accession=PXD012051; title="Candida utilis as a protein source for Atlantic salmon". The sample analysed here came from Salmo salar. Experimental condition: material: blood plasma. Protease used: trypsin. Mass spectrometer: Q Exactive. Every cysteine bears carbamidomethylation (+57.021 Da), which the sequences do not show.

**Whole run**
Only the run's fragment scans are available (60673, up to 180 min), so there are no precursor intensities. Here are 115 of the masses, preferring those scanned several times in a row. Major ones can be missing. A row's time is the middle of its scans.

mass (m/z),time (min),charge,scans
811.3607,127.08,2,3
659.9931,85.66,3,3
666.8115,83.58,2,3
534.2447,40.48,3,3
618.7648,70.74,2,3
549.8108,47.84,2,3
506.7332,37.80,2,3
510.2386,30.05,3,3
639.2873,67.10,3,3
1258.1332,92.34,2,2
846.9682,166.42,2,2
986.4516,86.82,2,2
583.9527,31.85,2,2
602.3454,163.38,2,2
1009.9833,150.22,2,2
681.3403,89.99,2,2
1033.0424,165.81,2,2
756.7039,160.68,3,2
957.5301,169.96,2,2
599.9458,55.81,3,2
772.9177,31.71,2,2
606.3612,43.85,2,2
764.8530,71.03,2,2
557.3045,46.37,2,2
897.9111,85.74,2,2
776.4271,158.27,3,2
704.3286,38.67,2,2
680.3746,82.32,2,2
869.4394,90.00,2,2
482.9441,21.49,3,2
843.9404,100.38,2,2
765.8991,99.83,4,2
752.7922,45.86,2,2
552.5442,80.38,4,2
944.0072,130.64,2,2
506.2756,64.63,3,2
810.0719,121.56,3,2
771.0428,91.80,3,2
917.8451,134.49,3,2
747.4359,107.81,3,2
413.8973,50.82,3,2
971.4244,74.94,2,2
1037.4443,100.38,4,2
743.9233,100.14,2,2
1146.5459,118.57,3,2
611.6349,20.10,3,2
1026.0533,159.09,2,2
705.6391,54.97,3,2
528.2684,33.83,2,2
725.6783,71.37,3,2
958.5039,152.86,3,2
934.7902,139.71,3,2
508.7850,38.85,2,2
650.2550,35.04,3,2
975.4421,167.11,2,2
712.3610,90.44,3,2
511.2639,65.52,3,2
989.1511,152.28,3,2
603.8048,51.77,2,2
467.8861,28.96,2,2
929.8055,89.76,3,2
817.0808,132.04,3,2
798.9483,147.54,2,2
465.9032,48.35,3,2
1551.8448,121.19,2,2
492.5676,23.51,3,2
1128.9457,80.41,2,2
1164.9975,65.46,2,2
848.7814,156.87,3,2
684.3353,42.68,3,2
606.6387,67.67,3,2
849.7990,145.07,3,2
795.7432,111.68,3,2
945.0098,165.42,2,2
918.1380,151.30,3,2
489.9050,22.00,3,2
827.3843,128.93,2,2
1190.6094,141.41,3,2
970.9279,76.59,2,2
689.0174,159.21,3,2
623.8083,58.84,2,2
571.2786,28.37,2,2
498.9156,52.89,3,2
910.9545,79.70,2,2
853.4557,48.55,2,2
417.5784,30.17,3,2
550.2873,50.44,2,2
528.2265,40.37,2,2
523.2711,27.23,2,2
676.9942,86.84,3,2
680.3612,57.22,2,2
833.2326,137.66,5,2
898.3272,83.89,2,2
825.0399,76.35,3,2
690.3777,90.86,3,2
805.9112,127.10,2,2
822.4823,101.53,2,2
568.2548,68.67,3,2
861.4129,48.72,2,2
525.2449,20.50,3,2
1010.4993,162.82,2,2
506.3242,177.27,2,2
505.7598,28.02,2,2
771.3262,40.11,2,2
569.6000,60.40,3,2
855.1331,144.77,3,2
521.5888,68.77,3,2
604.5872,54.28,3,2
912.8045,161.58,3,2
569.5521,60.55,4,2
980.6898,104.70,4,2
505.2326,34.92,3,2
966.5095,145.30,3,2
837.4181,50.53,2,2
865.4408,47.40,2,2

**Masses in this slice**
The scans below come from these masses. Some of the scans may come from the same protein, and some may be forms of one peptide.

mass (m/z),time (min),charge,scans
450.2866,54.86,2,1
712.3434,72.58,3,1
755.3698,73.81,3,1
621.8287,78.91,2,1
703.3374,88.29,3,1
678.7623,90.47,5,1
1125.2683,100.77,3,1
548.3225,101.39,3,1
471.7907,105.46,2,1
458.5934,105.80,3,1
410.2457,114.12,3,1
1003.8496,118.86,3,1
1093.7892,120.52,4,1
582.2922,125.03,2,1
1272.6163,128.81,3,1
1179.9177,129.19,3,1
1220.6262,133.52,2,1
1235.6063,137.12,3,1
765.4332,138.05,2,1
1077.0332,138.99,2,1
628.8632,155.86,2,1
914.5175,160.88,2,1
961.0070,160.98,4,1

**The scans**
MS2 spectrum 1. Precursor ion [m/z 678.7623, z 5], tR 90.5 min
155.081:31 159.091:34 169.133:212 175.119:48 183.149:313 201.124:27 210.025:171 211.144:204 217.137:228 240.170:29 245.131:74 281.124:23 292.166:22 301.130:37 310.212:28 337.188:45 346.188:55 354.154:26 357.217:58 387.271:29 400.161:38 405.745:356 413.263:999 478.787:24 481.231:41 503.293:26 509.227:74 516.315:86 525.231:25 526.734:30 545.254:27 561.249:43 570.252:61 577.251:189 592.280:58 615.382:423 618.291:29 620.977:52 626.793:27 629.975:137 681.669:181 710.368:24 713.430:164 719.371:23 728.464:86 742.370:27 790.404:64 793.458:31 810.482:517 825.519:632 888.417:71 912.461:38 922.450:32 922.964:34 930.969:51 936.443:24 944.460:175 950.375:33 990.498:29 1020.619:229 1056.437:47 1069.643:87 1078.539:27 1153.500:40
Peptide candidates: {"HYAHPIAM[Oxidation]DSLLTGHGGLPGISGAPLPPIQTVR": 0.90}
Protein: Alpha-2-macroglobulin isoform X2 (LOC106612536, A0ABM3FAW6)
Interpreted peaks:
155.081 31 ?
159.091 34 ?
169.133 212 ?
175.119 48 y1+
183.149 313 ?
201.124 27 ?
210.025 171 ?
211.144 204 ?
217.137 228 ?
240.170 29 ?
245.131 74 ?
281.124 23 ?
292.166 22 ?
301.130 37 b2+
310.212 28 ?
337.188 45 ?
346.188 55 ?
354.154 26 b3-H2O+
357.217 58 y6++
387.271 29 ?
400.161 38 ?
405.745 356 y7++
413.263 999 ?
478.787 24 ?
481.231 41 a4+
503.293 26 y4+
509.227 74 b4+
516.315 86 ?
525.231 25 ?
526.734 30 b9++
545.254 27 ?
561.249 43 b10-H2O++
570.252 61 b10++
577.251 189 ?
592.280 58 b17+++
615.382 423 ?
618.291 29 ?
620.977 52 ?
626.793 27 b11++
629.975 137 b18+++
681.669 181 ?
710.368 24 ?
713.430 164 y6+
719.371 23 b6+
728.464 86 ?
742.370 27 ?
790.404 64 b7+
793.458 31 y7-NH3+
810.482 517 y7+
825.519 632 ?
888.417 71 ?
912.461 38 ?
922.450 32 ?
922.964 34 ?
930.969 51 ?
936.443 24 ?
944.460 175 b18++
950.375 33 ?
990.498 29 ?
1020.619 229 y9+
1056.437 47 ?
1069.643 87 ?
1078.539 27 ?
1153.500 40 ?

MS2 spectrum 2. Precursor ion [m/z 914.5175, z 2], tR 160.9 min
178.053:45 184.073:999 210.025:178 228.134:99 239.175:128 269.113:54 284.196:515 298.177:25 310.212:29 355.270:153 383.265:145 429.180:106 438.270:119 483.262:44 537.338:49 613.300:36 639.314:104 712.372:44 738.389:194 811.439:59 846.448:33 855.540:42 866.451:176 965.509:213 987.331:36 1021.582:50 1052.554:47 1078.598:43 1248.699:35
Peptide candidates: {"LAVVPEMAPLVQVLVYS": 0.90}
Protein: Alpha-2-macroglobulin isoform X2 (LOC106612536, A0ABM3FAW6)
Interpreted peaks:
178.053 45 ?
184.073 999 ?
210.025 178 ?
228.134 99 ?
239.175 128 ?
269.113 54 y2+
284.196 515 b3+
298.177 25 ?
310.212 29 internal PLV
355.270 153 a4+
383.265 145 b4+
429.180 106 internal PEMA
438.270 119 internal PLVQ
483.262 44 ?
537.338 49 internal PLVQV
613.300 36 ?
639.314 104 internal PEMAPL
712.372 44 ?
738.389 194 ?
811.439 59 b8+
846.448 33 ?
855.540 42 ?
866.451 176 ?
965.509 213 ?
987.331 36 ?
1021.582 50 b10+
1052.554 47 ?
1078.598 43 ?
1248.699 35 b12+

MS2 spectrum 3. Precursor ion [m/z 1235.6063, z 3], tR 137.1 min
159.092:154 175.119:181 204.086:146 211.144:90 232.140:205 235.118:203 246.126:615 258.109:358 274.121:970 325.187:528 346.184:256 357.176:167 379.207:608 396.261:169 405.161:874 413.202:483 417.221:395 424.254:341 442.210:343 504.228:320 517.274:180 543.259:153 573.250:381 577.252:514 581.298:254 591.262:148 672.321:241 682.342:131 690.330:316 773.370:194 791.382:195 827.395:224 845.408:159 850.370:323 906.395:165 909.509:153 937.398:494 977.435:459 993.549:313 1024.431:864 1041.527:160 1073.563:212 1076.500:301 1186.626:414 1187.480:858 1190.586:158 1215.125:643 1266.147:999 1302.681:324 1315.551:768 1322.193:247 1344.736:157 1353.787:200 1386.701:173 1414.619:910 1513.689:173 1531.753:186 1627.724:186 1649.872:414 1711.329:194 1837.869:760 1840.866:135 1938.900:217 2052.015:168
Peptide candidates: {"CIMVSVTPAP[Oxidation]SLDYTLTPLNVVQYSSCLCANGR isolated at M+2": 0.45, "CIMVSVTP[Oxidation]APSLDYTLTPLNVVQYSSCLCANGR isolated at M+2": 0.45}
Same sequence; the site is what is uncertain.
Protein: Alpha-2-macroglobulin isoform X2 (LOC106612536, A0ABM3FAW6)
Interpreted peaks, taking the likeliest candidate:
159.092 154 ?
175.119 181 y1+
204.086 146 ?
211.144 90 internal PL
232.140 205 y2+
235.118 203 ?
246.126 615 a2+
258.109 358 ?
274.121 970 b2+
325.187 528 internal PLN
346.184 256 y3+
357.176 167 ?
379.207 608 ?
396.261 169 ?
405.161 874 b3+
413.202 483 ?
417.221 395 y4+
424.254 341 internal PLNV
442.210 343 ?
504.228 320 b4+
517.274 180 ?
543.259 153 ?
573.250 381 b5-H2O+
577.252 514 y5+
581.298 254 ?
591.262 148 b5+
672.321 241 b6-H2O+
682.342 131 ?
690.330 316 b6+
773.370 194 b7-H2O+
791.382 195 b7+
827.395 224 ?
845.408 159 ?
850.370 323 y7+
906.395 165 ?
909.509 153 ?
937.398 494 y8+
977.435 459 ?
993.549 313 ?
1024.431 864 y9+
1041.527 160 ?
1073.563 212 ?
1076.500 301 ?
1186.626 414 ?
1187.480 858 y10+
1190.586 158 ?
1215.125 643 ?
1266.147 999 ?
1302.681 324 ?
1315.551 768 y11+
1322.193 247 ?
1344.736 157 ?
1353.787 200 ?
1386.701 173 ?
1414.619 910 y12+
1513.689 173 y13+
1531.753 186 ?
1627.724 186 y14+
1649.872 414 ?
1711.329 194 ?
1837.869 760 y16+
1840.866 135 ?
1938.900 217 y17+
2052.015 168 y18+

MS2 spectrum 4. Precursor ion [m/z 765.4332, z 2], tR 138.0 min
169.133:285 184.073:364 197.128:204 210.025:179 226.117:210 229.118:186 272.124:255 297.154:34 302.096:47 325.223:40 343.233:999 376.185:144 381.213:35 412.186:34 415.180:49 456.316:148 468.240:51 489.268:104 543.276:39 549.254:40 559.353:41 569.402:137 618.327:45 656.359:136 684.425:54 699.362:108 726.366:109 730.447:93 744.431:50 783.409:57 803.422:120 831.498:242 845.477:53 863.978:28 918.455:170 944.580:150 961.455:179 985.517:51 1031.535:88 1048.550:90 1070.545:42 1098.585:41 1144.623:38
Peptide candidates: {"LDADK[Carbamyl]IFDLLPVK": 0.50, "[Carbamyl]-LDADKIFDLLPVK": 0.35}
Same sequence; the site is what is uncertain.
Protein: Alpha-2-macroglobulin isoform X2 (LOC106612536, A0ABM3FAW6)
Interpreted peaks, taking the likeliest candidate:
169.133 285 internal PV-CO
184.073 364 ?
197.128 204 internal PV
210.025 179 ?
226.117 210 ?
229.118 186 b2+
272.124 255 ?
297.154 34 ?
302.096 47 internal DAD
325.223 40 y3-H2O+
343.233 999 y3+
376.185 144 internal IFD
381.213 35 ?
412.186 34 ?
415.180 49 b4+
456.316 148 y4+
468.240 51 ?
489.268 104 internal IFDL
543.276 39 ?
549.254 40 ?
559.353 41 ?
569.402 137 y5+
618.327 45 ?
656.359 136 ?
684.425 54 y6+
699.362 108 b6+
726.366 109 ?
730.447 93 ?
744.431 50 ?
783.409 57 ?
803.422 120 ?
831.498 242 y7+
845.477 53 ?
863.978 28 ?
918.455 170 ?
944.580 150 y8+
961.455 179 b8+
985.517 51 ?
1031.535 88 ?
1048.550 90 ?
1070.545 42 ?
1098.585 41 ?
1144.623 38 ?

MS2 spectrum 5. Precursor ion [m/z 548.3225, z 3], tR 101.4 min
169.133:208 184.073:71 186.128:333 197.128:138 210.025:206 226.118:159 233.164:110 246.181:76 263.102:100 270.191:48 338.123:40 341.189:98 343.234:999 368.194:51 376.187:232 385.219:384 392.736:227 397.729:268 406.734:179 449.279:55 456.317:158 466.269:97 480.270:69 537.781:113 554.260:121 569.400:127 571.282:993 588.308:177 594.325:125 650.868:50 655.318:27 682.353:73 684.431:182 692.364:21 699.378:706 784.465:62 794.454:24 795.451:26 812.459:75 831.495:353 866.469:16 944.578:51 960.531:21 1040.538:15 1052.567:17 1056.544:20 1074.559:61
Peptide candidates: {"RLDADKIFDLLPVK": 0.99}
Protein: Alpha-2-macroglobulin isoform X2 (LOC106612536, A0ABM3FAW6)
Interpreted peaks:
169.133 208 internal PV-CO
184.073 71 ?
186.128 333 ?
197.128 138 internal PV
210.025 206 ?
226.118 159 ?
233.164 110 ?
246.181 76 y2+
263.102 100 internal FD
270.191 48 b2+
338.123 40 ?
341.189 98 b6-H2O++
343.234 999 y3+
368.194 51 b3-NH3+
376.187 232 internal IFD
385.219 384 b3+
392.736 227 ?
397.729 268 b7-H2O++
406.734 179 b7++
449.279 55 ?
456.317 158 y4+
466.269 97 ?
480.270 69 b8++
537.781 113 b9++
554.260 121 b5-NH3+
569.400 127 y5+
571.282 993 b5+
588.308 177 ?
594.325 125 b10++
650.868 50 b11++
655.318 27 ?
682.353 73 b6-NH3+
684.431 182 y6+
692.364 21 ?
699.378 706 b6+
784.465 62 a7+
794.454 24 b7-H2O+
795.451 26 ?
812.459 75 b7+
831.495 353 y7+
866.469 16 ?
944.578 51 y8+
960.531 21 ?
1040.538 15 ?
1052.567 17 ?
1056.544 20 b9-H2O+
1074.559 61 b9+

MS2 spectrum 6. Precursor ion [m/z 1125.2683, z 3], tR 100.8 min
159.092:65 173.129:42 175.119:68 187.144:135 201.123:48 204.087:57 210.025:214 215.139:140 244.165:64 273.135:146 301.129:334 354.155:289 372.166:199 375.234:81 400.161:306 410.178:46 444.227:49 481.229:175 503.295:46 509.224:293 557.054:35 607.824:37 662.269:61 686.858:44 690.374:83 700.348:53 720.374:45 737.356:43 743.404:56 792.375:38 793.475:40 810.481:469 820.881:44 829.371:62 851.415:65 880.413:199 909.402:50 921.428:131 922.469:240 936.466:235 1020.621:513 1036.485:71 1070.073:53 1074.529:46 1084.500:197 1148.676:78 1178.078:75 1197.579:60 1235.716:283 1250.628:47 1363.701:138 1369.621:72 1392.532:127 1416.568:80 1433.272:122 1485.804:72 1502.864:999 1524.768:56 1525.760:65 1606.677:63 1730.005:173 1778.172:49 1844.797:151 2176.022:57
Against scan 1, this peptide measures about 15.99 Da lighter. Recurring here: scan 1's b2+, b4+, y1+, y4+, y7+ and y9+. Moved by the same mass, divided by the ion's charge: scan 1's b18++ to 936.466.
Peptide candidates: {"HYAHPIAMDSLLTGHGGLPGISGAPLPPIQTVR": 0.90}
Protein: Alpha-2-macroglobulin isoform X2 (LOC106612536, A0ABM3FAW6)
Interpreted peaks:
159.092 65 ?
173.129 42 internal SL-CO
175.119 68 y1+
187.144 135 internal LT-CO
201.123 48 internal SL
204.087 57 ?
210.025 214 ?
215.139 140 internal LT
244.165 64 ?
273.135 146 a2+
301.129 334 b2+
354.155 289 b3-H2O+
372.166 199 b3+
375.234 81 y3+
400.161 306 ?
410.178 46 ?
444.227 49 ?
481.229 175 a4+
503.295 46 y4+
509.224 293 b4+
557.054 35 ?
607.824 37 ?
662.269 61 ?
686.858 44 ?
690.374 83 ?
700.348 53 ?
720.374 45 ?
737.356 43 ?
743.404 56 ?
792.375 38 ?
793.475 40 ?
810.481 469 y7+
820.881 44 ?
829.371 62 ?
851.415 65 b16++
880.413 199 ?
909.402 50 ?
921.428 131 b8+
922.469 240 ?
936.466 235 b18++
1020.621 513 y9+
1036.485 71 ?
1070.073 53 ?
1074.529 46 ?
1084.500 197 ?
1148.676 78 y11+
1178.078 75 ?
1197.579 60 ?
1235.716 283 y12+
1250.628 47 ?
1363.701 138 ?
1369.621 72 ?
1392.532 127 ?
1416.568 80 ?
1433.272 122 y29++
1485.804 72 ?
1502.864 999 y15+
1524.768 56 ?
1525.760 65 ?
1606.677 63 ?
1730.005 173 y18+
1778.172 49 ?
1844.797 151 ?
2176.022 57 ?

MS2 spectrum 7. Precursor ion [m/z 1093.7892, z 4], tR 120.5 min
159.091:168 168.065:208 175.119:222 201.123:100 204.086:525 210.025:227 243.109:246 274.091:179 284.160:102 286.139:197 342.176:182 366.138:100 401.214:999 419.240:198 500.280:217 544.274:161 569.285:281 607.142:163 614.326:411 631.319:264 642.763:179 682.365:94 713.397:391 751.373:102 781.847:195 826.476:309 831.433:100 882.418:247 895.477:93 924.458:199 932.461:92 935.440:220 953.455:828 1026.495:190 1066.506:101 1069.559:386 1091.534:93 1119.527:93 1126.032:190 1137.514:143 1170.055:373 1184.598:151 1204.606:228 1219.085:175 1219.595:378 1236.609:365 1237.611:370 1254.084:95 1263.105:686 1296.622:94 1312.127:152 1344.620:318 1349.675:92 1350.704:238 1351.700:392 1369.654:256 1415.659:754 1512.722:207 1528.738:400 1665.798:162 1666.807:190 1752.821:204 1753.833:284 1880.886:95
Peptide candidates: {"KTFSWTMAPSVLGDLNVSVSAEAVQ[Deamidated]SHIACDNEIVNVPER": 0.55, "KTFSWTMAPSVLGDLNVSVSAEAVQSHIACDNEIVNVPER isolated at M+1": 0.15, "KTFSWTMAPSVLGDLN[Deamidated]VSVSAEAVQSHIACDNEIVNVPER": 0.05}
Protein: Alpha-2-macroglobulin isoform X2 (LOC106612536, A0ABM3FAW6), if the peptide is right
Interpreted peaks, taking the likeliest candidate:
159.091 168 imm(W)
168.065 208 ?
175.119 222 y1+
201.123 100 ?
204.086 525 ?
210.025 227 ?
243.109 246 ?
274.091 179 ?
284.160 102 internal PSV
286.139 197 internal LGD
342.176 182 ?
366.138 100 ?
401.214 999 y3+
419.240 198 ?
500.280 217 y4+
544.274 161 ?
569.285 281 ?
607.142 163 ?
614.326 411 y5+
631.319 264 ?
642.763 179 ?
682.365 94 ?
713.397 391 y6+
751.373 102 b6+
781.847 195 ?
826.476 309 y7+
831.433 100 ?
882.418 247 b7+
895.477 93 ?
924.458 199 b17++
932.461 92 ?
935.440 220 b8-H2O+
953.455 828 b8+
1026.495 190 y18++
1066.506 101 ?
1069.559 386 y9+
1091.534 93 ?
1119.527 93 b10-H2O+
1126.032 190 ?
1137.514 143 ?
1170.055 373 y21++
1184.598 151 y10+
1204.606 228 ?
1219.085 175 ?
1219.595 378 y22++
1236.609 365 b11+
1237.611 370 b24-NH3++
1254.084 95 y23-H2O++
1263.105 686 y23++
1296.622 94 ?
1312.127 152 ?
1344.620 318 y11+
1349.675 92 b12+
1350.704 238 ?
1351.700 392 ?
1369.654 256 y25++
1415.659 754 y12+
1512.722 207 ?
1528.738 400 y13+
1665.798 162 y14+
1666.807 190 y14+ 13C
1752.821 204 y15+
1753.833 284 y15+ 13C
1880.886 95 ?

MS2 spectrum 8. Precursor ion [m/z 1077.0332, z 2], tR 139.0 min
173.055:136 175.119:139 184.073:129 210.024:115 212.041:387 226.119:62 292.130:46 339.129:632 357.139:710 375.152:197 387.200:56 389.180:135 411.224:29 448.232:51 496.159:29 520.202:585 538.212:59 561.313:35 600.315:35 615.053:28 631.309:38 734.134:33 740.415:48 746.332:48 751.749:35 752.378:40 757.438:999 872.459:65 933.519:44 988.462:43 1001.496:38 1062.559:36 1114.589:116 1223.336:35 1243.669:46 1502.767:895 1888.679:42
Peptide candidates: {"[Carbamyl]-ETTYIPYQLEDPVLCLR": 0.90}
Protein: Alpha-2-macroglobulin isoform X2 (LOC106612536, A0ABM3FAW6)
Interpreted peaks:
173.055 136 b1+
175.119 139 y1+
184.073 129 ?
210.024 115 ?
212.041 387 ?
226.119 62 ?
292.130 46 internal YQ
339.129 632 ?
357.139 710 b3-H2O+
375.152 197 b3+
387.200 56 ?
389.180 135 internal PYQ
411.224 29 ?
448.232 51 y3+
496.159 29 ?
520.202 585 b4-H2O+
538.212 59 b4+
561.313 35 y4+
600.315 35 ?
615.053 28 ?
631.309 38 internal PYQLE
734.134 33 ?
740.415 48 y6-NH3+
746.332 48 internal PYQLED
751.749 35 ?
752.378 40 ?
757.438 999 y6+
872.459 65 y7+
933.519 44 ?
988.462 43 ?
1001.496 38 y8+
1062.559 36 ?
1114.589 116 y9+
1223.336 35 ?
1243.669 46 ?
1502.767 895 y12+
1888.679 42 ?

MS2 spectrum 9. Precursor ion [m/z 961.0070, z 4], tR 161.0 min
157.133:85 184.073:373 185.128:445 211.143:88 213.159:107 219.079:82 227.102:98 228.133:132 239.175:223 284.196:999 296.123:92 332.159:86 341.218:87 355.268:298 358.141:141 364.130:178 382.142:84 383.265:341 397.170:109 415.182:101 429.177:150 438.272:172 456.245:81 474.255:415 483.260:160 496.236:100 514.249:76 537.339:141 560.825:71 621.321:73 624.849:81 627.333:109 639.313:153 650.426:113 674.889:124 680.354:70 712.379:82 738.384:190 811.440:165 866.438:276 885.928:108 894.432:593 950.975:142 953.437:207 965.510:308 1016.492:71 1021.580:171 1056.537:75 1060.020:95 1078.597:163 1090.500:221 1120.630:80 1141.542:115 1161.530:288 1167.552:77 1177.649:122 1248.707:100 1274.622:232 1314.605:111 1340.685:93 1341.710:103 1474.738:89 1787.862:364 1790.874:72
Relative to scan 2, this peptide measures about 2012.98 Da heavier. Recurring here: that scan's b3+, b4+, b8+, b10+ and b12+.
Peptide candidates: {"LAVVPEMAPLVQVLVYSMLPSETVIAHSMNFPTEK": 0.99}
Protein: Alpha-2-macroglobulin isoform X2 (LOC106612536, A0ABM3FAW6)
Interpreted peaks:
157.133 85 a2+
184.073 373 ?
185.128 445 b2+
211.143 88 internal PL
213.159 107 internal LV
219.079 82 internal SM
227.102 98 internal PE
228.133 132 internal VQ
239.175 223 ?
284.196 999 b3+
296.123 92 ?
332.159 86 ?
341.218 87 internal LVQ
355.268 298 a4+
358.141 141 internal PEM
364.130 178 internal YSM-H2O
382.142 84 internal YSM
383.265 341 b4+
397.170 109 ?
415.182 101 internal PSET
429.177 150 internal PEMA
438.272 172 internal PLVQ
456.245 81 y4-H2O+
474.255 415 y4+
483.260 160 ?
496.236 100 ?
514.249 76 internal PSETV
537.339 141 internal PLVQV
560.825 71 ?
621.321 73 y5+
624.849 81 ?
627.333 109 internal PSETVI
639.313 153 internal PEMAPL
650.426 113 internal PLVQVL
674.889 124 ?
680.354 70 ?
712.379 82 ?
738.384 190 ?
811.440 165 b8+
866.438 276 ?
885.928 108 y16-NH3++
894.432 593 y16++
950.975 142 y17++
953.437 207 y8+
965.510 308 ?
1016.492 71 y18++
1021.580 171 b10+
1056.537 75 ?
1060.020 95 y19++
1078.597 163 ?
1090.500 221 y9+
1120.630 80 b11+
1141.542 115 y20++
1161.530 288 y10+
1167.552 77 ?
1177.649 122 ?
1248.707 100 b12+
1274.622 232 y11+
1314.605 111 ?
1340.685 93 ?
1341.710 103 ?
1474.738 89 y13+
1787.862 364 y16+
1790.874 72 ?

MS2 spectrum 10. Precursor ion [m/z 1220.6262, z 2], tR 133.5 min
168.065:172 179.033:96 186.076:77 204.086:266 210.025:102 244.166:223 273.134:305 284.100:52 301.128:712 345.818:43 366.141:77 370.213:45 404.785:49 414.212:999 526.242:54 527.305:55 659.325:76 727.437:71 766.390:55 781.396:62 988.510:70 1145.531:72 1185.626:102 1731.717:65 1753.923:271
Peptide candidates: {"NWLLCPTGEALTEEVELQLPK": 0.90}
Protein: Alpha-2-macroglobulin isoform X2 (LOC106612536, A0ABM3FAW6)
Interpreted peaks:
168.065 172 ?
179.033 96 ?
186.076 77 ?
204.086 266 ?
210.025 102 ?
244.166 223 y2+
273.134 305 a2+
284.100 52 b2-NH3+
301.128 712 b2+
345.818 43 ?
366.141 77 ?
370.213 45 ?
404.785 49 ?
414.212 999 b3+
526.242 54 ?
527.305 55 b4+
659.325 76 ?
727.437 71 y6+
766.390 55 ?
781.396 62 ?
988.510 70 ?
1145.531 72 ?
1185.626 102 y10+
1731.717 65 ?
1753.923 271 y16+

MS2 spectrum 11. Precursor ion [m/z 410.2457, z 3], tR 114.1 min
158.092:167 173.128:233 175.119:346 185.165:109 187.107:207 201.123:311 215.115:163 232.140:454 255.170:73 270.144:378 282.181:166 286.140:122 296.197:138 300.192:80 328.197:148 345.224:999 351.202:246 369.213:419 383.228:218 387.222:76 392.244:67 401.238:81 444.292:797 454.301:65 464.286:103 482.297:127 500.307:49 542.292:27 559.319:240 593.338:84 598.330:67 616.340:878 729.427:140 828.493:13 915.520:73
Peptide candidates: {"ISLSVLGDVLGR": 0.99}
Protein: Alpha-2-macroglobulin isoform X2 (LOC106612536, A0ABM3FAW6)
Interpreted peaks:
158.092 167 y1-NH3+
173.128 233 a2+
175.119 346 y1+
185.165 109 ?
187.107 207 internal SV
201.123 311 b2+
215.115 163 y2-NH3+
232.140 454 y2+
255.170 73 ?
270.144 378 ?
282.181 166 internal LSV-H2O
286.140 122 internal LGD
296.197 138 b3-H2O+
300.192 80 internal LSV
328.197 148 y3-NH3+
345.224 999 y3+
351.202 246 ?
369.213 419 ?
383.228 218 b4-H2O+
387.222 76 internal SLSV
392.244 67 ?
401.238 81 b4+
444.292 797 y4+
454.301 65 ?
464.286 103 ?
482.297 127 b5-H2O+
500.307 49 b5+
542.292 27 y5-NH3+
559.319 240 y5+
593.338 84 ?
598.330 67 y6-H2O+
616.340 878 y6+
729.427 140 y7+
828.493 13 y8+
915.520 73 y9+

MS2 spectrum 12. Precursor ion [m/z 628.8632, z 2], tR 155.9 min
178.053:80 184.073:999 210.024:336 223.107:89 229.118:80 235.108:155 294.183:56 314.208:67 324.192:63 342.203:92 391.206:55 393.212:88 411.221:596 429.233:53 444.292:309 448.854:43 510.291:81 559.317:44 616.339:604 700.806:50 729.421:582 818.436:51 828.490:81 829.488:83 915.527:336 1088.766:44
Relative to scan 11, this peptide measures about 28.00 Da heavier. Shared peaks include that scan's y4+, y5+, y6+, y7+, y8+ and y9+. Shifted by that mass: that scan's b2+ to 229.118, b4+ to 429.233.
Peptide candidates: {"[Formyl]-ISLSVLGDVLGR": 0.80, "IS[Formyl]LSVLGDVLGR": 0.10}
Same sequence; the site is what is uncertain.
Protein: Alpha-2-macroglobulin isoform X2 (LOC106612536, A0ABM3FAW6)
Interpreted peaks, taking the likeliest candidate:
178.053 80 ?
184.073 999 ?
210.024 336 ?
223.107 89 ?
229.118 80 b2+
235.108 155 ?
294.183 56 ?
314.208 67 a3+
324.192 63 b3-H2O+
342.203 92 b3+
391.206 55 ?
393.212 88 ?
411.221 596 b4-H2O+
429.233 53 b4+
444.292 309 y4+
448.854 43 ?
510.291 81 b5-H2O+
559.317 44 y5+
616.339 604 y6+
700.806 50 ?
729.421 582 y7+
818.436 51 ?
828.490 81 y8+
829.488 83 y8+ 13C
915.527 336 y9+
1088.766 44 ?

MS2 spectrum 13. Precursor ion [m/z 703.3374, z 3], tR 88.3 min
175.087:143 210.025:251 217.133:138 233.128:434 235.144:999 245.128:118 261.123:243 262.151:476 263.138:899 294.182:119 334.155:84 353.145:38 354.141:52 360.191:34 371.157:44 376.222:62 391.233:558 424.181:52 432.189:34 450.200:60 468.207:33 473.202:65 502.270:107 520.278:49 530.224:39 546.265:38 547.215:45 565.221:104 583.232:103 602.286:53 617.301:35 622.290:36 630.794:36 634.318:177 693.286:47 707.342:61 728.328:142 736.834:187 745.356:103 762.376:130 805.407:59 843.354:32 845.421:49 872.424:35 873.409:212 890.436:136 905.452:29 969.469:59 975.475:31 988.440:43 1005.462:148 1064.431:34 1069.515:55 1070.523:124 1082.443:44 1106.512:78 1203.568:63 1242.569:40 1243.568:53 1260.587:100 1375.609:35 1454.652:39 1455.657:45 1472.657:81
Peptide candidates: {"YVIPYPDGPTDQQNEPFK": 0.99}
Protein: Alpha-2-macroglobulin isoform X2 (LOC106612536, A0ABM3FAW6)
Interpreted peaks:
175.087 143 ?
210.025 251 ?
217.133 138 ?
233.128 434 internal PY-CO
235.144 999 a2+
245.128 118 b2-H2O+
261.123 243 internal PY
262.151 476 ?
263.138 899 b2+
294.182 119 y2+
334.155 84 ?
353.145 38 ?
354.141 52 ?
360.191 34 ?
371.157 44 internal DGPT
376.222 62 b3+
391.233 558 y3+
424.181 52 ?
432.189 34 ?
450.200 60 ?
468.207 33 internal PDGPT
473.202 65 internal PYPD
502.270 107 y4-H2O+
520.278 49 y4+
530.224 39 internal PYPDG
546.265 38 ?
547.215 45 ?
565.221 104 ?
583.232 103 internal PDGPTD
602.286 53 y10++
617.301 35 ?
622.290 36 y11-NH3++
630.794 36 y11++
634.318 177 y5+
693.286 47 ?
707.342 61 ?
728.328 142 y13-NH3++
736.834 187 y13++
745.356 103 y6-NH3+
762.376 130 y6+
805.407 59 ?
843.354 32 ?
845.421 49 ?
872.424 35 y7-H2O+
873.409 212 y7-NH3+
890.436 136 y7+
905.452 29 b8+
969.469 59 ?
975.475 31 ?
988.440 43 y8-NH3+
1005.462 148 y8+
1064.431 34 ?
1069.515 55 ?
1070.523 124 ?
1082.443 44 ?
1106.512 78 y9+
1203.568 63 y10+
1242.569 40 y11-H2O+
1243.568 53 y11-NH3+
1260.587 100 y11+
1375.609 35 y12+
1454.652 39 y13-H2O+
1455.657 45 y13-H2O+ 13C
1472.657 81 y13+

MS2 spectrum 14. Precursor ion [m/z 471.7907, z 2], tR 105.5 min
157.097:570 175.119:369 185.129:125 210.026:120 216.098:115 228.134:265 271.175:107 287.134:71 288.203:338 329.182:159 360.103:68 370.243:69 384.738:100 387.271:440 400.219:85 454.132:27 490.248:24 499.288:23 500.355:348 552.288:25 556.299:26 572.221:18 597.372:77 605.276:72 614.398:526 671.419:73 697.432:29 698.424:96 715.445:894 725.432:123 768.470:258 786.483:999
Peptide candidates: {"[Carbamyl]-LATNLVIR": 0.45, "[Carbamyl]-LATNLVLR": 0.45}
I/L variants: identical fragment masses.
Protein: Alpha-2-macroglobulin isoform X2 (LOC106612536, A0ABM3FAW6)
Interpreted peaks, taking the likeliest candidate:
157.097 570 b1+
175.119 369 y1+
185.129 125 ?
210.026 120 ?
216.098 115 internal TN
228.134 265 b2+
271.175 107 y2-NH3+
287.134 71 internal ATN
288.203 338 y2+
329.182 159 b3+
360.103 68 ?
370.243 69 y3-NH3+
384.738 100 y7-H2O++
387.271 440 y3+
400.219 85 internal ATNL
454.132 27 ?
490.248 24 ?
499.288 23 ?
500.355 348 y4+
552.288 25 ?
556.299 26 ?
572.221 18 ?
597.372 77 y5-NH3+
605.276 72 ?
614.398 526 y5+
671.419 73 ?
697.432 29 y6-H2O+
698.424 96 y6-NH3+
715.445 894 y6+
725.432 123 ?
768.470 258 ?
786.483 999 y7+

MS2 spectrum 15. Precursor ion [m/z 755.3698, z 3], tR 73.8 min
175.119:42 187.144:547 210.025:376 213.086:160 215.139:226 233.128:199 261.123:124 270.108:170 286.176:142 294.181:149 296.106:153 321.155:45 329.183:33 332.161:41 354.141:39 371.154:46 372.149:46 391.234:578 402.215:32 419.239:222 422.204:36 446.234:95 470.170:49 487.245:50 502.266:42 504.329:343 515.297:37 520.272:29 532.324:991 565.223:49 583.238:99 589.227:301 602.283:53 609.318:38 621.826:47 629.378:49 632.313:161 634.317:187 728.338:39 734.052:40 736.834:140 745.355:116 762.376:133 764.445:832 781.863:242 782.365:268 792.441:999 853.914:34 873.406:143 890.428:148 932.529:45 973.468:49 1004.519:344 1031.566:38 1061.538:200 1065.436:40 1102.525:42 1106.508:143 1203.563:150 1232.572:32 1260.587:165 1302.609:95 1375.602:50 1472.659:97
Against scan 13, this peptide measures about 156.10 Da heavier. Recurring here: scan 13's y7+, y9+, y10+, y10++, y11+, y12+, y13+ and y13++. Shifted by that mass: scan 13's b2+ to 419.239 (b3+ here), b3+ to 532.324 (b4+ here), b8+ to 1061.538 (b9+ here).
Peptide candidates: {"RYVIPYPDGPTDQQNEPFK": 0.99}
Protein: Alpha-2-macroglobulin isoform X2 (LOC106612536, A0ABM3FAW6)
Interpreted peaks:
175.119 42 ?
187.144 547 ?
210.025 376 ?
213.086 160 internal PD
215.139 226 ?
233.128 199 internal PY-CO
261.123 124 internal PY
270.108 170 internal PDG
286.176 142 ?
294.181 149 y2+
296.106 153 ?
321.155 45 ?
329.183 33 ?
332.161 41 ?
354.141 39 ?
371.154 46 internal DGPT
372.149 46 internal DQQ
391.234 578 y3+
402.215 32 b3-NH3+
419.239 222 b3+
422.204 36 ?
446.234 95 ?
470.170 49 ?
487.245 50 ?
502.266 42 y4-H2O+
504.329 343 a4+
515.297 37 b4-NH3+
520.272 29 y4+
532.324 991 b4+
565.223 49 ?
583.238 99 internal PDGPTD
589.227 301 ?
602.283 53 y10++
609.318 38 ?
621.826 47 ?
629.378 49 b5+
632.313 161 ?
634.317 187 y5+
728.338 39 ?
734.052 40 ?
736.834 140 y13++
745.355 116 y6-NH3+
762.376 133 y6+
764.445 832 a6+
781.863 242 ?
782.365 268 ?
792.441 999 b6+
853.914 34 ?
873.406 143 y7-NH3+
890.428 148 y7+
932.529 45 ?
973.468 49 ?
1004.519 344 b8+
1031.566 38 ?
1061.538 200 b9+
1065.436 40 ?
1102.525 42 ?
1106.508 143 y9+
1203.563 150 y10+
1232.572 32 ?
1260.587 165 y11+
1302.609 95 ?
1375.602 50 y12+
1472.659 97 y13+

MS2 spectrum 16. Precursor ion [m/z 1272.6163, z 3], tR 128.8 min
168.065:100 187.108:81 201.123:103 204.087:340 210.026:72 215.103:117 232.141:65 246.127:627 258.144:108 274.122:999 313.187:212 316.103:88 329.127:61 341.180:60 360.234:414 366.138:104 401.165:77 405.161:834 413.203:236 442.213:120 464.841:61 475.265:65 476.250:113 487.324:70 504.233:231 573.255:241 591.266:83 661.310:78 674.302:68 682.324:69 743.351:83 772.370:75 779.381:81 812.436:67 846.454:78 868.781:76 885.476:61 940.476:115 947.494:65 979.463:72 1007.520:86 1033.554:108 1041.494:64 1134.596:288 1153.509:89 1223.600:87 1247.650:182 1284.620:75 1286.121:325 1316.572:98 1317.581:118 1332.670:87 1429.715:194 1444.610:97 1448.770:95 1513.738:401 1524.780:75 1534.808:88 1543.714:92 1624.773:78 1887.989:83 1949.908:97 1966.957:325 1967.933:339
Peptide candidates: {"CIMVSVTPAPSLDYTLTPLNVVQYSSCLCAN[Deamidated]GRK": 0.90}
Protein: Alpha-2-macroglobulin isoform X2 (LOC106612536, A0ABM3FAW6)
Interpreted peaks:
168.065 100 ?
187.108 81 internal VS
201.123 103 internal VT
204.087 340 ?
210.026 72 ?
215.103 117 ?
232.141 65 ?
246.127 627 a2+
258.144 108 ?
274.122 999 b2+
313.187 212 internal NVV
316.103 88 ?
329.127 61 ?
341.180 60 ?
360.234 414 y3+
366.138 104 ?
401.165 77 ?
405.161 834 b3+
413.203 236 internal PSLD
442.213 120 ?
464.841 61 ?
475.265 65 y4+
476.250 113 ?
487.324 70 ?
504.233 231 b4+
573.255 241 b5-H2O+
591.266 83 b5+
661.310 78 ?
674.302 68 ?
682.324 69 ?
743.351 83 ?
772.370 75 ?
779.381 81 ?
812.436 67 ?
846.454 78 ?
868.781 76 ?
885.476 61 ?
940.476 115 ?
947.494 65 ?
979.463 72 y8+
1007.520 86 ?
1033.554 108 ?
1041.494 64 ?
1134.596 288 ?
1153.509 89 y10+
1223.600 87 ?
1247.650 182 ?
1284.620 75 ?
1286.121 325 ?
1316.572 98 y11+
1317.581 118 y11+ 13C
1332.670 87 ?
1429.715 194 ?
1444.610 97 y12+
1448.770 95 ?
1513.738 401 ?
1524.780 75 ?
1534.808 88 ?
1543.714 92 y13+
1624.773 78 y14-H2O+
1887.989 83 ?
1949.908 97 y17-NH3+
1966.957 325 y17+
1967.933 339 ?

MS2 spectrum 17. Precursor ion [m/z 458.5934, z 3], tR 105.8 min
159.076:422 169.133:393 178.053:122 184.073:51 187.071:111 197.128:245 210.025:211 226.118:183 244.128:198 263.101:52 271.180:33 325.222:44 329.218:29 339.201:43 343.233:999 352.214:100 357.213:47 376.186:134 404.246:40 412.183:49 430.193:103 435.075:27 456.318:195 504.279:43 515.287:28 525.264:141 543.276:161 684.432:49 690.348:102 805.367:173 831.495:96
Compared with scan 5, the neutral mass is about 269.19 Da lighter. The peaks in common include scan 5's y3+, y4+, y6+ and y7+. Shifted by that mass: that scan's b6+ to 430.193 (b4+ here), b7+ to 543.276 (b5+ here), b9+ to 805.367 (b7+ here).
Peptide candidates: {"DADKIFDLLPVK": 0.99}
Protein: Alpha-2-macroglobulin isoform X2 (LOC106612536, A0ABM3FAW6)
Interpreted peaks:
159.076 422 a2+
169.133 393 internal PV-CO
178.053 122 ?
184.073 51 ?
187.071 111 b2+
197.128 245 internal PV
210.025 211 ?
226.118 183 ?
244.128 198 internal DK
263.101 52 internal FD
271.180 33 ?
325.222 44 y3-H2O+
329.218 29 ?
339.201 43 ?
343.233 999 y3+
352.214 100 ?
357.213 47 internal DKI
376.186 134 internal IFD
404.246 40 ?
412.183 49 b4-H2O+
430.193 103 b4+
435.075 27 ?
456.318 195 y4+
504.279 43 internal DKIF
515.287 28 ?
525.264 141 b5-H2O+
543.276 161 b5+
684.432 49 y6+
690.348 102 b6+
805.367 173 b7+
831.495 96 y7+

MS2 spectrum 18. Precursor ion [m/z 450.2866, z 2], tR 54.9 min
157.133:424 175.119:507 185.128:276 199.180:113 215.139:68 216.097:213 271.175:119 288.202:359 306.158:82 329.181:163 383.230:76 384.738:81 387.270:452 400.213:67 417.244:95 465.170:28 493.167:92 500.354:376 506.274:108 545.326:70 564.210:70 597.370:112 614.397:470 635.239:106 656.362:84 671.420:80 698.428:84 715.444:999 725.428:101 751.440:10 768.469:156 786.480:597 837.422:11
Peptide candidates: {"LATNLVIR": 0.50, "LATNLVLR": 0.50}
I/L variants: identical fragment masses.
Protein: Alpha-2-macroglobulin isoform X2 (LOC106612536, A0ABM3FAW6)
Interpreted peaks, taking the likeliest candidate:
157.133 424 a2+
175.119 507 y1+
185.128 276 b2+
199.180 113 ?
215.139 68 ?
216.097 213 internal TN
271.175 119 y2-NH3+
288.202 359 y2+
306.158 82 ?
329.181 163 internal TNL
383.230 76 ?
384.738 81 y7-H2O++
387.270 452 y3+
400.213 67 b4+
417.244 95 ?
465.170 28 ?
493.167 92 ?
500.354 376 y4+
506.274 108 ?
545.326 70 ?
564.210 70 ?
597.370 112 y5-NH3+
614.397 470 y5+
635.239 106 ?
656.362 84 ?
671.420 80 ?
698.428 84 ?
715.444 999 y6+
725.428 101 ?
751.440 10 ?
768.469 156 y7-H2O+
786.480 597 y7+
837.422 11 ?

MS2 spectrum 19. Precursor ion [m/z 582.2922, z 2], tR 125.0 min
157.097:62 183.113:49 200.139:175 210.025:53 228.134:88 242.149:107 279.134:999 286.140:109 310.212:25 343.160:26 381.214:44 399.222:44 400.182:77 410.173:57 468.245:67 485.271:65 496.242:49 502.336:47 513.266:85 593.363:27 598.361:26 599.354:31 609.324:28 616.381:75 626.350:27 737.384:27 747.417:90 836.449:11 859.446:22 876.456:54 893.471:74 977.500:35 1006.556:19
Peptide candidates: {"NLDGLLQMPY": 0.99}
Protein: Alpha-2-macroglobulin isoform X2 (LOC106612536, A0ABM3FAW6)
Interpreted peaks:
157.097 62 ?
183.113 49 ?
200.139 175 a2+
210.025 53 ?
228.134 88 b2+
242.149 107 internal LQ
279.134 999 y2+
286.140 109 internal LDG
310.212 25 ?
343.160 26 b3+
381.214 44 ?
399.222 44 internal LDGL
400.182 77 b4+
410.173 57 y3+
468.245 67 ?
485.271 65 a5+
496.242 49 b5-NH3+
502.336 47 ?
513.266 85 b5+
593.363 27 ?
598.361 26 ?
599.354 31 ?
609.324 28 b6-NH3+
616.381 75 ?
626.350 27 b6+
737.384 27 b7-NH3+
747.417 90 ?
836.449 11 ?
859.446 22 ?
876.456 54 ?
893.471 74 ?
977.500 35 ?
1006.556 19 ?

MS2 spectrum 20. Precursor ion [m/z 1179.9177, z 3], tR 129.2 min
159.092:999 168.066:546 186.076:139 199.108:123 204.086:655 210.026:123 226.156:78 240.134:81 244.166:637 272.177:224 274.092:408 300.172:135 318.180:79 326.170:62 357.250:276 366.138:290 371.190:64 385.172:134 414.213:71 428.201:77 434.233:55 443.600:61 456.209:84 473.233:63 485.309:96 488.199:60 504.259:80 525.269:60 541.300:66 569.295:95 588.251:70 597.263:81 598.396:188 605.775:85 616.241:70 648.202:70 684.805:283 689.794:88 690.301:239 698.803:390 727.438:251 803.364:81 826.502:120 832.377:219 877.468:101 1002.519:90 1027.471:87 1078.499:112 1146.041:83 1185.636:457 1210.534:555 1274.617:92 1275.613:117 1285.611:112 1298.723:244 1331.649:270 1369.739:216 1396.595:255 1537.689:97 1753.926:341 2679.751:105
Peptide candidates: {"AEGTEKTDTYNWLLCPTGEALTEEVELQLPK isolated at M+2": 0.90}
Protein: Alpha-2-macroglobulin isoform X2 (LOC106612536, A0ABM3FAW6)
Interpreted peaks:
159.092 999 imm(W)
168.066 546 ?
186.076 139 ?
199.108 123 internal PT
204.086 655 ?
210.026 123 ?
226.156 78 y2-H2O+
240.134 81 ?
244.166 637 y2+
272.177 224 internal WL-CO
274.092 408 ?
300.172 135 internal WL
318.180 79 ?
326.170 62 ?
357.250 276 y3+
366.138 290 ?
371.190 64 internal ELQ
385.172 134 internal PTGE
414.213 71 internal NWL
428.201 77 ?
434.233 55 ?
443.600 61 ?
456.209 84 internal PTGEA
473.233 63 ?
485.309 96 y4+
488.199 60 b5+
504.259 80 ?
525.269 60 ?
541.300 66 ?
569.295 95 internal PTGEAL
588.251 70 ?
597.263 81 b11-NH3++
598.396 188 y5+
605.775 85 b11++
616.241 70 ?
648.202 70 ?
684.805 283 ?
689.794 88 b12-H2O++
690.301 239 b12-NH3++
698.803 390 b12++
727.438 251 y6+
803.364 81 b14-NH3++
826.502 120 y7+
832.377 219 b8+
877.468 101 y16++
1002.519 90 ?
1027.471 87 ?
1078.499 112 ?
1146.041 83 ?
1185.636 457 y10+
1210.534 555 b11+
1274.617 92 ?
1275.613 117 ?
1285.611 112 ?
1298.723 244 y11+
1331.649 270 ?
1369.739 216 y12+
1396.595 255 b12+
1537.689 97 ?
1753.926 341 y16+
2679.751 105 ?

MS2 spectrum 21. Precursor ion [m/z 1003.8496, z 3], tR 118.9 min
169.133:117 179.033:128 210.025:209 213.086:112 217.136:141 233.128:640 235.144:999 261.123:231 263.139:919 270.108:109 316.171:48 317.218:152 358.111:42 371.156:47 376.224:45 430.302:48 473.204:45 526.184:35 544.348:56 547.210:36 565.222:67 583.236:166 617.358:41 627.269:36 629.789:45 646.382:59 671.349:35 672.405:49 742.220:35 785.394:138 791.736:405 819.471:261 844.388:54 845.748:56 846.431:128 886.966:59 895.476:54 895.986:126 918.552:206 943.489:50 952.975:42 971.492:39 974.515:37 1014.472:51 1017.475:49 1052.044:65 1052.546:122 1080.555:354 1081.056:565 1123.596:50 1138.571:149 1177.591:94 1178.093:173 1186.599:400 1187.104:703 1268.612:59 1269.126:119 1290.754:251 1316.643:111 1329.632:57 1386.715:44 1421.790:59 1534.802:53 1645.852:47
Peptide candidates: {"YVIPYPDGPTDQQNEPFKVFQNLGLK isolated at M+2": 0.70, "YVIPYPDGPTDQQN[Deamidated]EPFKVFQNLGLK isolated at M+1": 0.30}
Either deamidation, or the instrument picked a heavier isotope.
Protein: Alpha-2-macroglobulin isoform X2 (LOC106612536, A0ABM3FAW6)
Interpreted peaks, taking the likeliest candidate:
169.133 117 ?
179.033 128 ?
210.025 209 ?
213.086 112 internal PD
217.136 141 ?
233.128 640 internal PY-CO
235.144 999 a2+
261.123 231 internal PY
263.139 919 b2+
270.108 109 internal PDG
316.171 48 ?
317.218 152 y3+
358.111 42 ?
371.156 47 internal DGPT
376.224 45 b3+
430.302 48 y4+
473.204 45 internal PYPD
526.184 35 ?
544.348 56 y5+
547.210 36 ?
565.222 67 ?
583.236 166 internal PDGPTD
617.358 41 ?
627.269 36 ?
629.789 45 ?
646.382 59 ?
671.349 35 ?
672.405 49 y6+
742.220 35 ?
785.394 138 ?
791.736 405 ?
819.471 261 y7+
844.388 54 ?
845.748 56 ?
846.431 128 ?
886.966 59 y15-NH3++
895.476 54 y15++
895.986 126 ?
918.552 206 y8+
943.489 50 ?
952.975 42 ?
971.492 39 ?
974.515 37 ?
1014.472 51 ?
1017.475 49 ?
1052.044 65 y18++
1052.546 122 y18++ 13C
1080.555 354 y19++
1081.056 565 y19++ 13C
1123.596 50 ?
1138.571 149 ?
1177.591 94 y21-H2O++
1178.093 173 y21-NH3++
1186.599 400 y21++
1187.104 703 y21++ 13C
1268.612 59 ?
1269.126 119 ?
1290.754 251 y11+
1316.643 111 y23++
1329.632 57 ?
1386.715 44 ?
1421.790 59 ?
1534.802 53 ?
1645.852 47 ?

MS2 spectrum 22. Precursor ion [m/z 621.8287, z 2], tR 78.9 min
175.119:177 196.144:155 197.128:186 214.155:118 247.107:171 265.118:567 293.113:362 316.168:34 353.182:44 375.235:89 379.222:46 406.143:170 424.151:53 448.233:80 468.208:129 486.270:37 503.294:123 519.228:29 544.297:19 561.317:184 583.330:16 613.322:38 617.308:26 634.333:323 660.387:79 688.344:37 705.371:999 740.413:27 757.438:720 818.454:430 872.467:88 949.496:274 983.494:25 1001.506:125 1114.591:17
Relative to scan 8, the neutral mass is about 910.41 Da lighter. Recurring here: that scan's y1+, y3+, y4+, y6+, y7+, y8+ and y9+.
Peptide candidates: {"QLEDPVLCLR": 0.99}
Protein: Alpha-2-macroglobulin isoform X2 (LOC106612536, A0ABM3FAW6)
Interpreted peaks:
175.119 177 y1+
196.144 155 ?
197.128 186 ?
214.155 118 a2+
247.107 171 ?
265.118 567 ?
293.113 362 ?
316.168 34 ?
353.182 44 b3-H2O+
375.235 89 ?
379.222 46 y6++
406.143 170 ?
424.151 53 ?
448.233 80 y3+
468.208 129 b4-H2O+
486.270 37 internal VLCL
503.294 123 ?
519.228 29 ?
544.297 19 ?
561.317 184 y4+
583.330 16 internal PVLCL
613.322 38 ?
617.308 26 ?
634.333 323 ?
660.387 79 y5+
688.344 37 ?
705.371 999 ?
740.413 27 y6-NH3+
757.438 720 y6+
818.454 430 ?
872.467 88 y7+
949.496 274 ?
983.494 25 y8-H2O+
1001.506 125 y8+
1114.591 17 y9+

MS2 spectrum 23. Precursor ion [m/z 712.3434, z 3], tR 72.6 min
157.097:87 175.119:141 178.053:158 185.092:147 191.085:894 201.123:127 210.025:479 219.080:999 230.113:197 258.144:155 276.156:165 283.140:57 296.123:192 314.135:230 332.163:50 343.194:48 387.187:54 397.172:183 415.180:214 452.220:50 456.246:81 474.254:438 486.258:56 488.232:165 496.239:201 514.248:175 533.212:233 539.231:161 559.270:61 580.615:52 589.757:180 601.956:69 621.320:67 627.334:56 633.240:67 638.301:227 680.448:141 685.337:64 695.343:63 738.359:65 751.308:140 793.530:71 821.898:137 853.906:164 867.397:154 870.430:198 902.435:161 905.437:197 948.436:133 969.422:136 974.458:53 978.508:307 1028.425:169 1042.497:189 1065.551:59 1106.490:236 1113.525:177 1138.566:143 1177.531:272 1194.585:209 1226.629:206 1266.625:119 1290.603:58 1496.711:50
Peptide candidates: {"SMLPSETVIAHSM[Oxidation]NFPTEK": 0.99}
Protein: Alpha-2-macroglobulin isoform X2 (LOC106612536, A0ABM3FAW6)
Interpreted peaks:
157.097 87 ?
175.119 141 ?
178.053 158 ?
185.092 147 ?
191.085 894 a2+
201.123 127 ?
210.025 479 ?
219.080 999 b2+
230.113 197 ?
258.144 155 y2-H2O+
276.156 165 y2+
283.140 57 ?
296.123 192 internal PSE-H2O
314.135 230 internal PSE
332.163 50 b3+
343.194 48 ?
387.187 54 ?
397.172 183 ?
415.180 214 internal PSET
452.220 50 ?
456.246 81 y4-H2O+
474.254 438 y4+
486.258 56 ?
488.232 165 ?
496.239 201 ?
514.248 175 internal PSETV
533.212 233 ?
539.231 161 ?
559.270 61 ?
580.615 52 ?
589.757 180 ?
601.956 69 y16+++
621.320 67 y5+
627.334 56 internal PSETVI
633.240 67 ?
638.301 227 ?
680.448 141 ?
685.337 64 ?
695.343 63 y12++
738.359 65 ?
751.308 140 ?
793.530 71 ?
821.898 137 ?
853.906 164 y15++
867.397 154 ?
870.430 198 y16-CH4SO++
902.435 161 y16++
905.437 197 y8-CH4SO+
948.436 133 ?
969.422 136 y8+
974.458 53 ?
978.508 307 ?
1028.425 169 ?
1042.497 189 y9-CH4SO+
1065.551 59 ?
1106.490 236 y9+
1113.525 177 y10-CH4SO+
1138.566 143 ?
1177.531 272 y10+
1194.585 209 ?
1226.629 206 ?
1266.625 119 ?
1290.603 58 y11+
1496.711 50 b14-H2O+

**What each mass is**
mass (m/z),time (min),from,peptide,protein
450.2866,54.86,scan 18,LATNLVIR (I or L uncertain),Alpha-2-macroglobulin isoform X2 (A0ABM3FAW6)
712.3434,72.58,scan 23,SMLPSETVIAHSM[Oxidation]NFPTEK,Alpha-2-macroglobulin isoform X2 (A0ABM3FAW6)
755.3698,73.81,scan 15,RYVIPYPDGPTDQQNEPFK,Alpha-2-macroglobulin isoform X2 (A0ABM3FAW6)
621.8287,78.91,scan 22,QLEDPVLCLR,Alpha-2-macroglobulin isoform X2 (A0ABM3FAW6)
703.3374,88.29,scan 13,YVIPYPDGPTDQQNEPFK,Alpha-2-macroglobulin isoform X2 (A0ABM3FAW6)
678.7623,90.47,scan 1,HYAHPIAM[Oxidation]DSLLTGHGGLPGISGAPLPPIQTVR,Alpha-2-macroglobulin isoform X2 (A0ABM3FAW6)
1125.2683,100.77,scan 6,HYAHPIAMDSLLTGHGGLPGISGAPLPPIQTVR,Alpha-2-macroglobulin isoform X2 (A0ABM3FAW6)
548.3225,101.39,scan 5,RLDADKIFDLLPVK,Alpha-2-macroglobulin isoform X2 (A0ABM3FAW6)
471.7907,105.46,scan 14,[Carbamyl]-LATNLVIR (I or L uncertain),Alpha-2-macroglobulin isoform X2 (A0ABM3FAW6)
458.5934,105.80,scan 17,DADKIFDLLPVK,Alpha-2-macroglobulin isoform X2 (A0ABM3FAW6)
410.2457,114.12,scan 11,ISLSVLGDVLGR,Alpha-2-macroglobulin isoform X2 (A0ABM3FAW6)
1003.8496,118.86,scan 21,YVIPYPDGPTDQQNEPFKVFQNLGLK isolated at M+2 (uncertain),Alpha-2-macroglobulin isoform X2 (A0ABM3FAW6)
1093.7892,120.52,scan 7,KTFSWTMAPSVLGDLNVSVSAEAVQ[Deamidated]SHIACDNEIVNVPER (uncertain),"Alpha-2-macroglobulin isoform X2 (A0ABM3FAW6), if the peptide is right"
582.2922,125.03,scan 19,NLDGLLQMPY,Alpha-2-macroglobulin isoform X2 (A0ABM3FAW6)
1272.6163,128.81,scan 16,CIMVSVTPAPSLDYTLTPLNVVQYSSCLCAN[Deamidated]GRK,Alpha-2-macroglobulin isoform X2 (A0ABM3FAW6)
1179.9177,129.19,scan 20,AEGTEKTDTYNWLLCPTGEALTEEVELQLPK isolated at M+2,Alpha-2-macroglobulin isoform X2 (A0ABM3FAW6)
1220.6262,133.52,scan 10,NWLLCPTGEALTEEVELQLPK,Alpha-2-macroglobulin isoform X2 (A0ABM3FAW6)
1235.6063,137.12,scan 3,CIMVSVTPAP[Oxidation]SLDYTLTPLNVVQYSSCLCANGR isolated at M+2 (site uncertain),Alpha-2-macroglobulin isoform X2 (A0ABM3FAW6)
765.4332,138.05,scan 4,LDADK[Carbamyl]IFDLLPVK (site uncertain),Alpha-2-macroglobulin isoform X2 (A0ABM3FAW6)
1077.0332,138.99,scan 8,[Carbamyl]-ETTYIPYQLEDPVLCLR,Alpha-2-macroglobulin isoform X2 (A0ABM3FAW6)
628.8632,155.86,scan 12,[Formyl]-ISLSVLGDVLGR (site uncertain),Alpha-2-macroglobulin isoform X2 (A0ABM3FAW6)
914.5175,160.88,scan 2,LAVVPEMAPLVQVLVYS,Alpha-2-macroglobulin isoform X2 (A0ABM3FAW6)
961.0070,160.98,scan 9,LAVVPEMAPLVQVLVYSMLPSETVIAHSMNFPTEK,Alpha-2-macroglobulin isoform X2 (A0ABM3FAW6)

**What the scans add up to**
- Scans 1, 2, 3, 4, 5, 6, 8, 9, 10, 11, 12, 13, 14, 15, 16, 17, 18, 19, 20, 21, 22 and 23: 19 peptides of Alpha-2-macroglobulin isoform X2 (LOC106612536, A0ABM3FAW6). These scans cover residues 544-578, 628-658, 663-697, 718-750, 838-871, 924-954, 963-974 and 978-987 of its 1463 residues. Scan 7 may belong here too.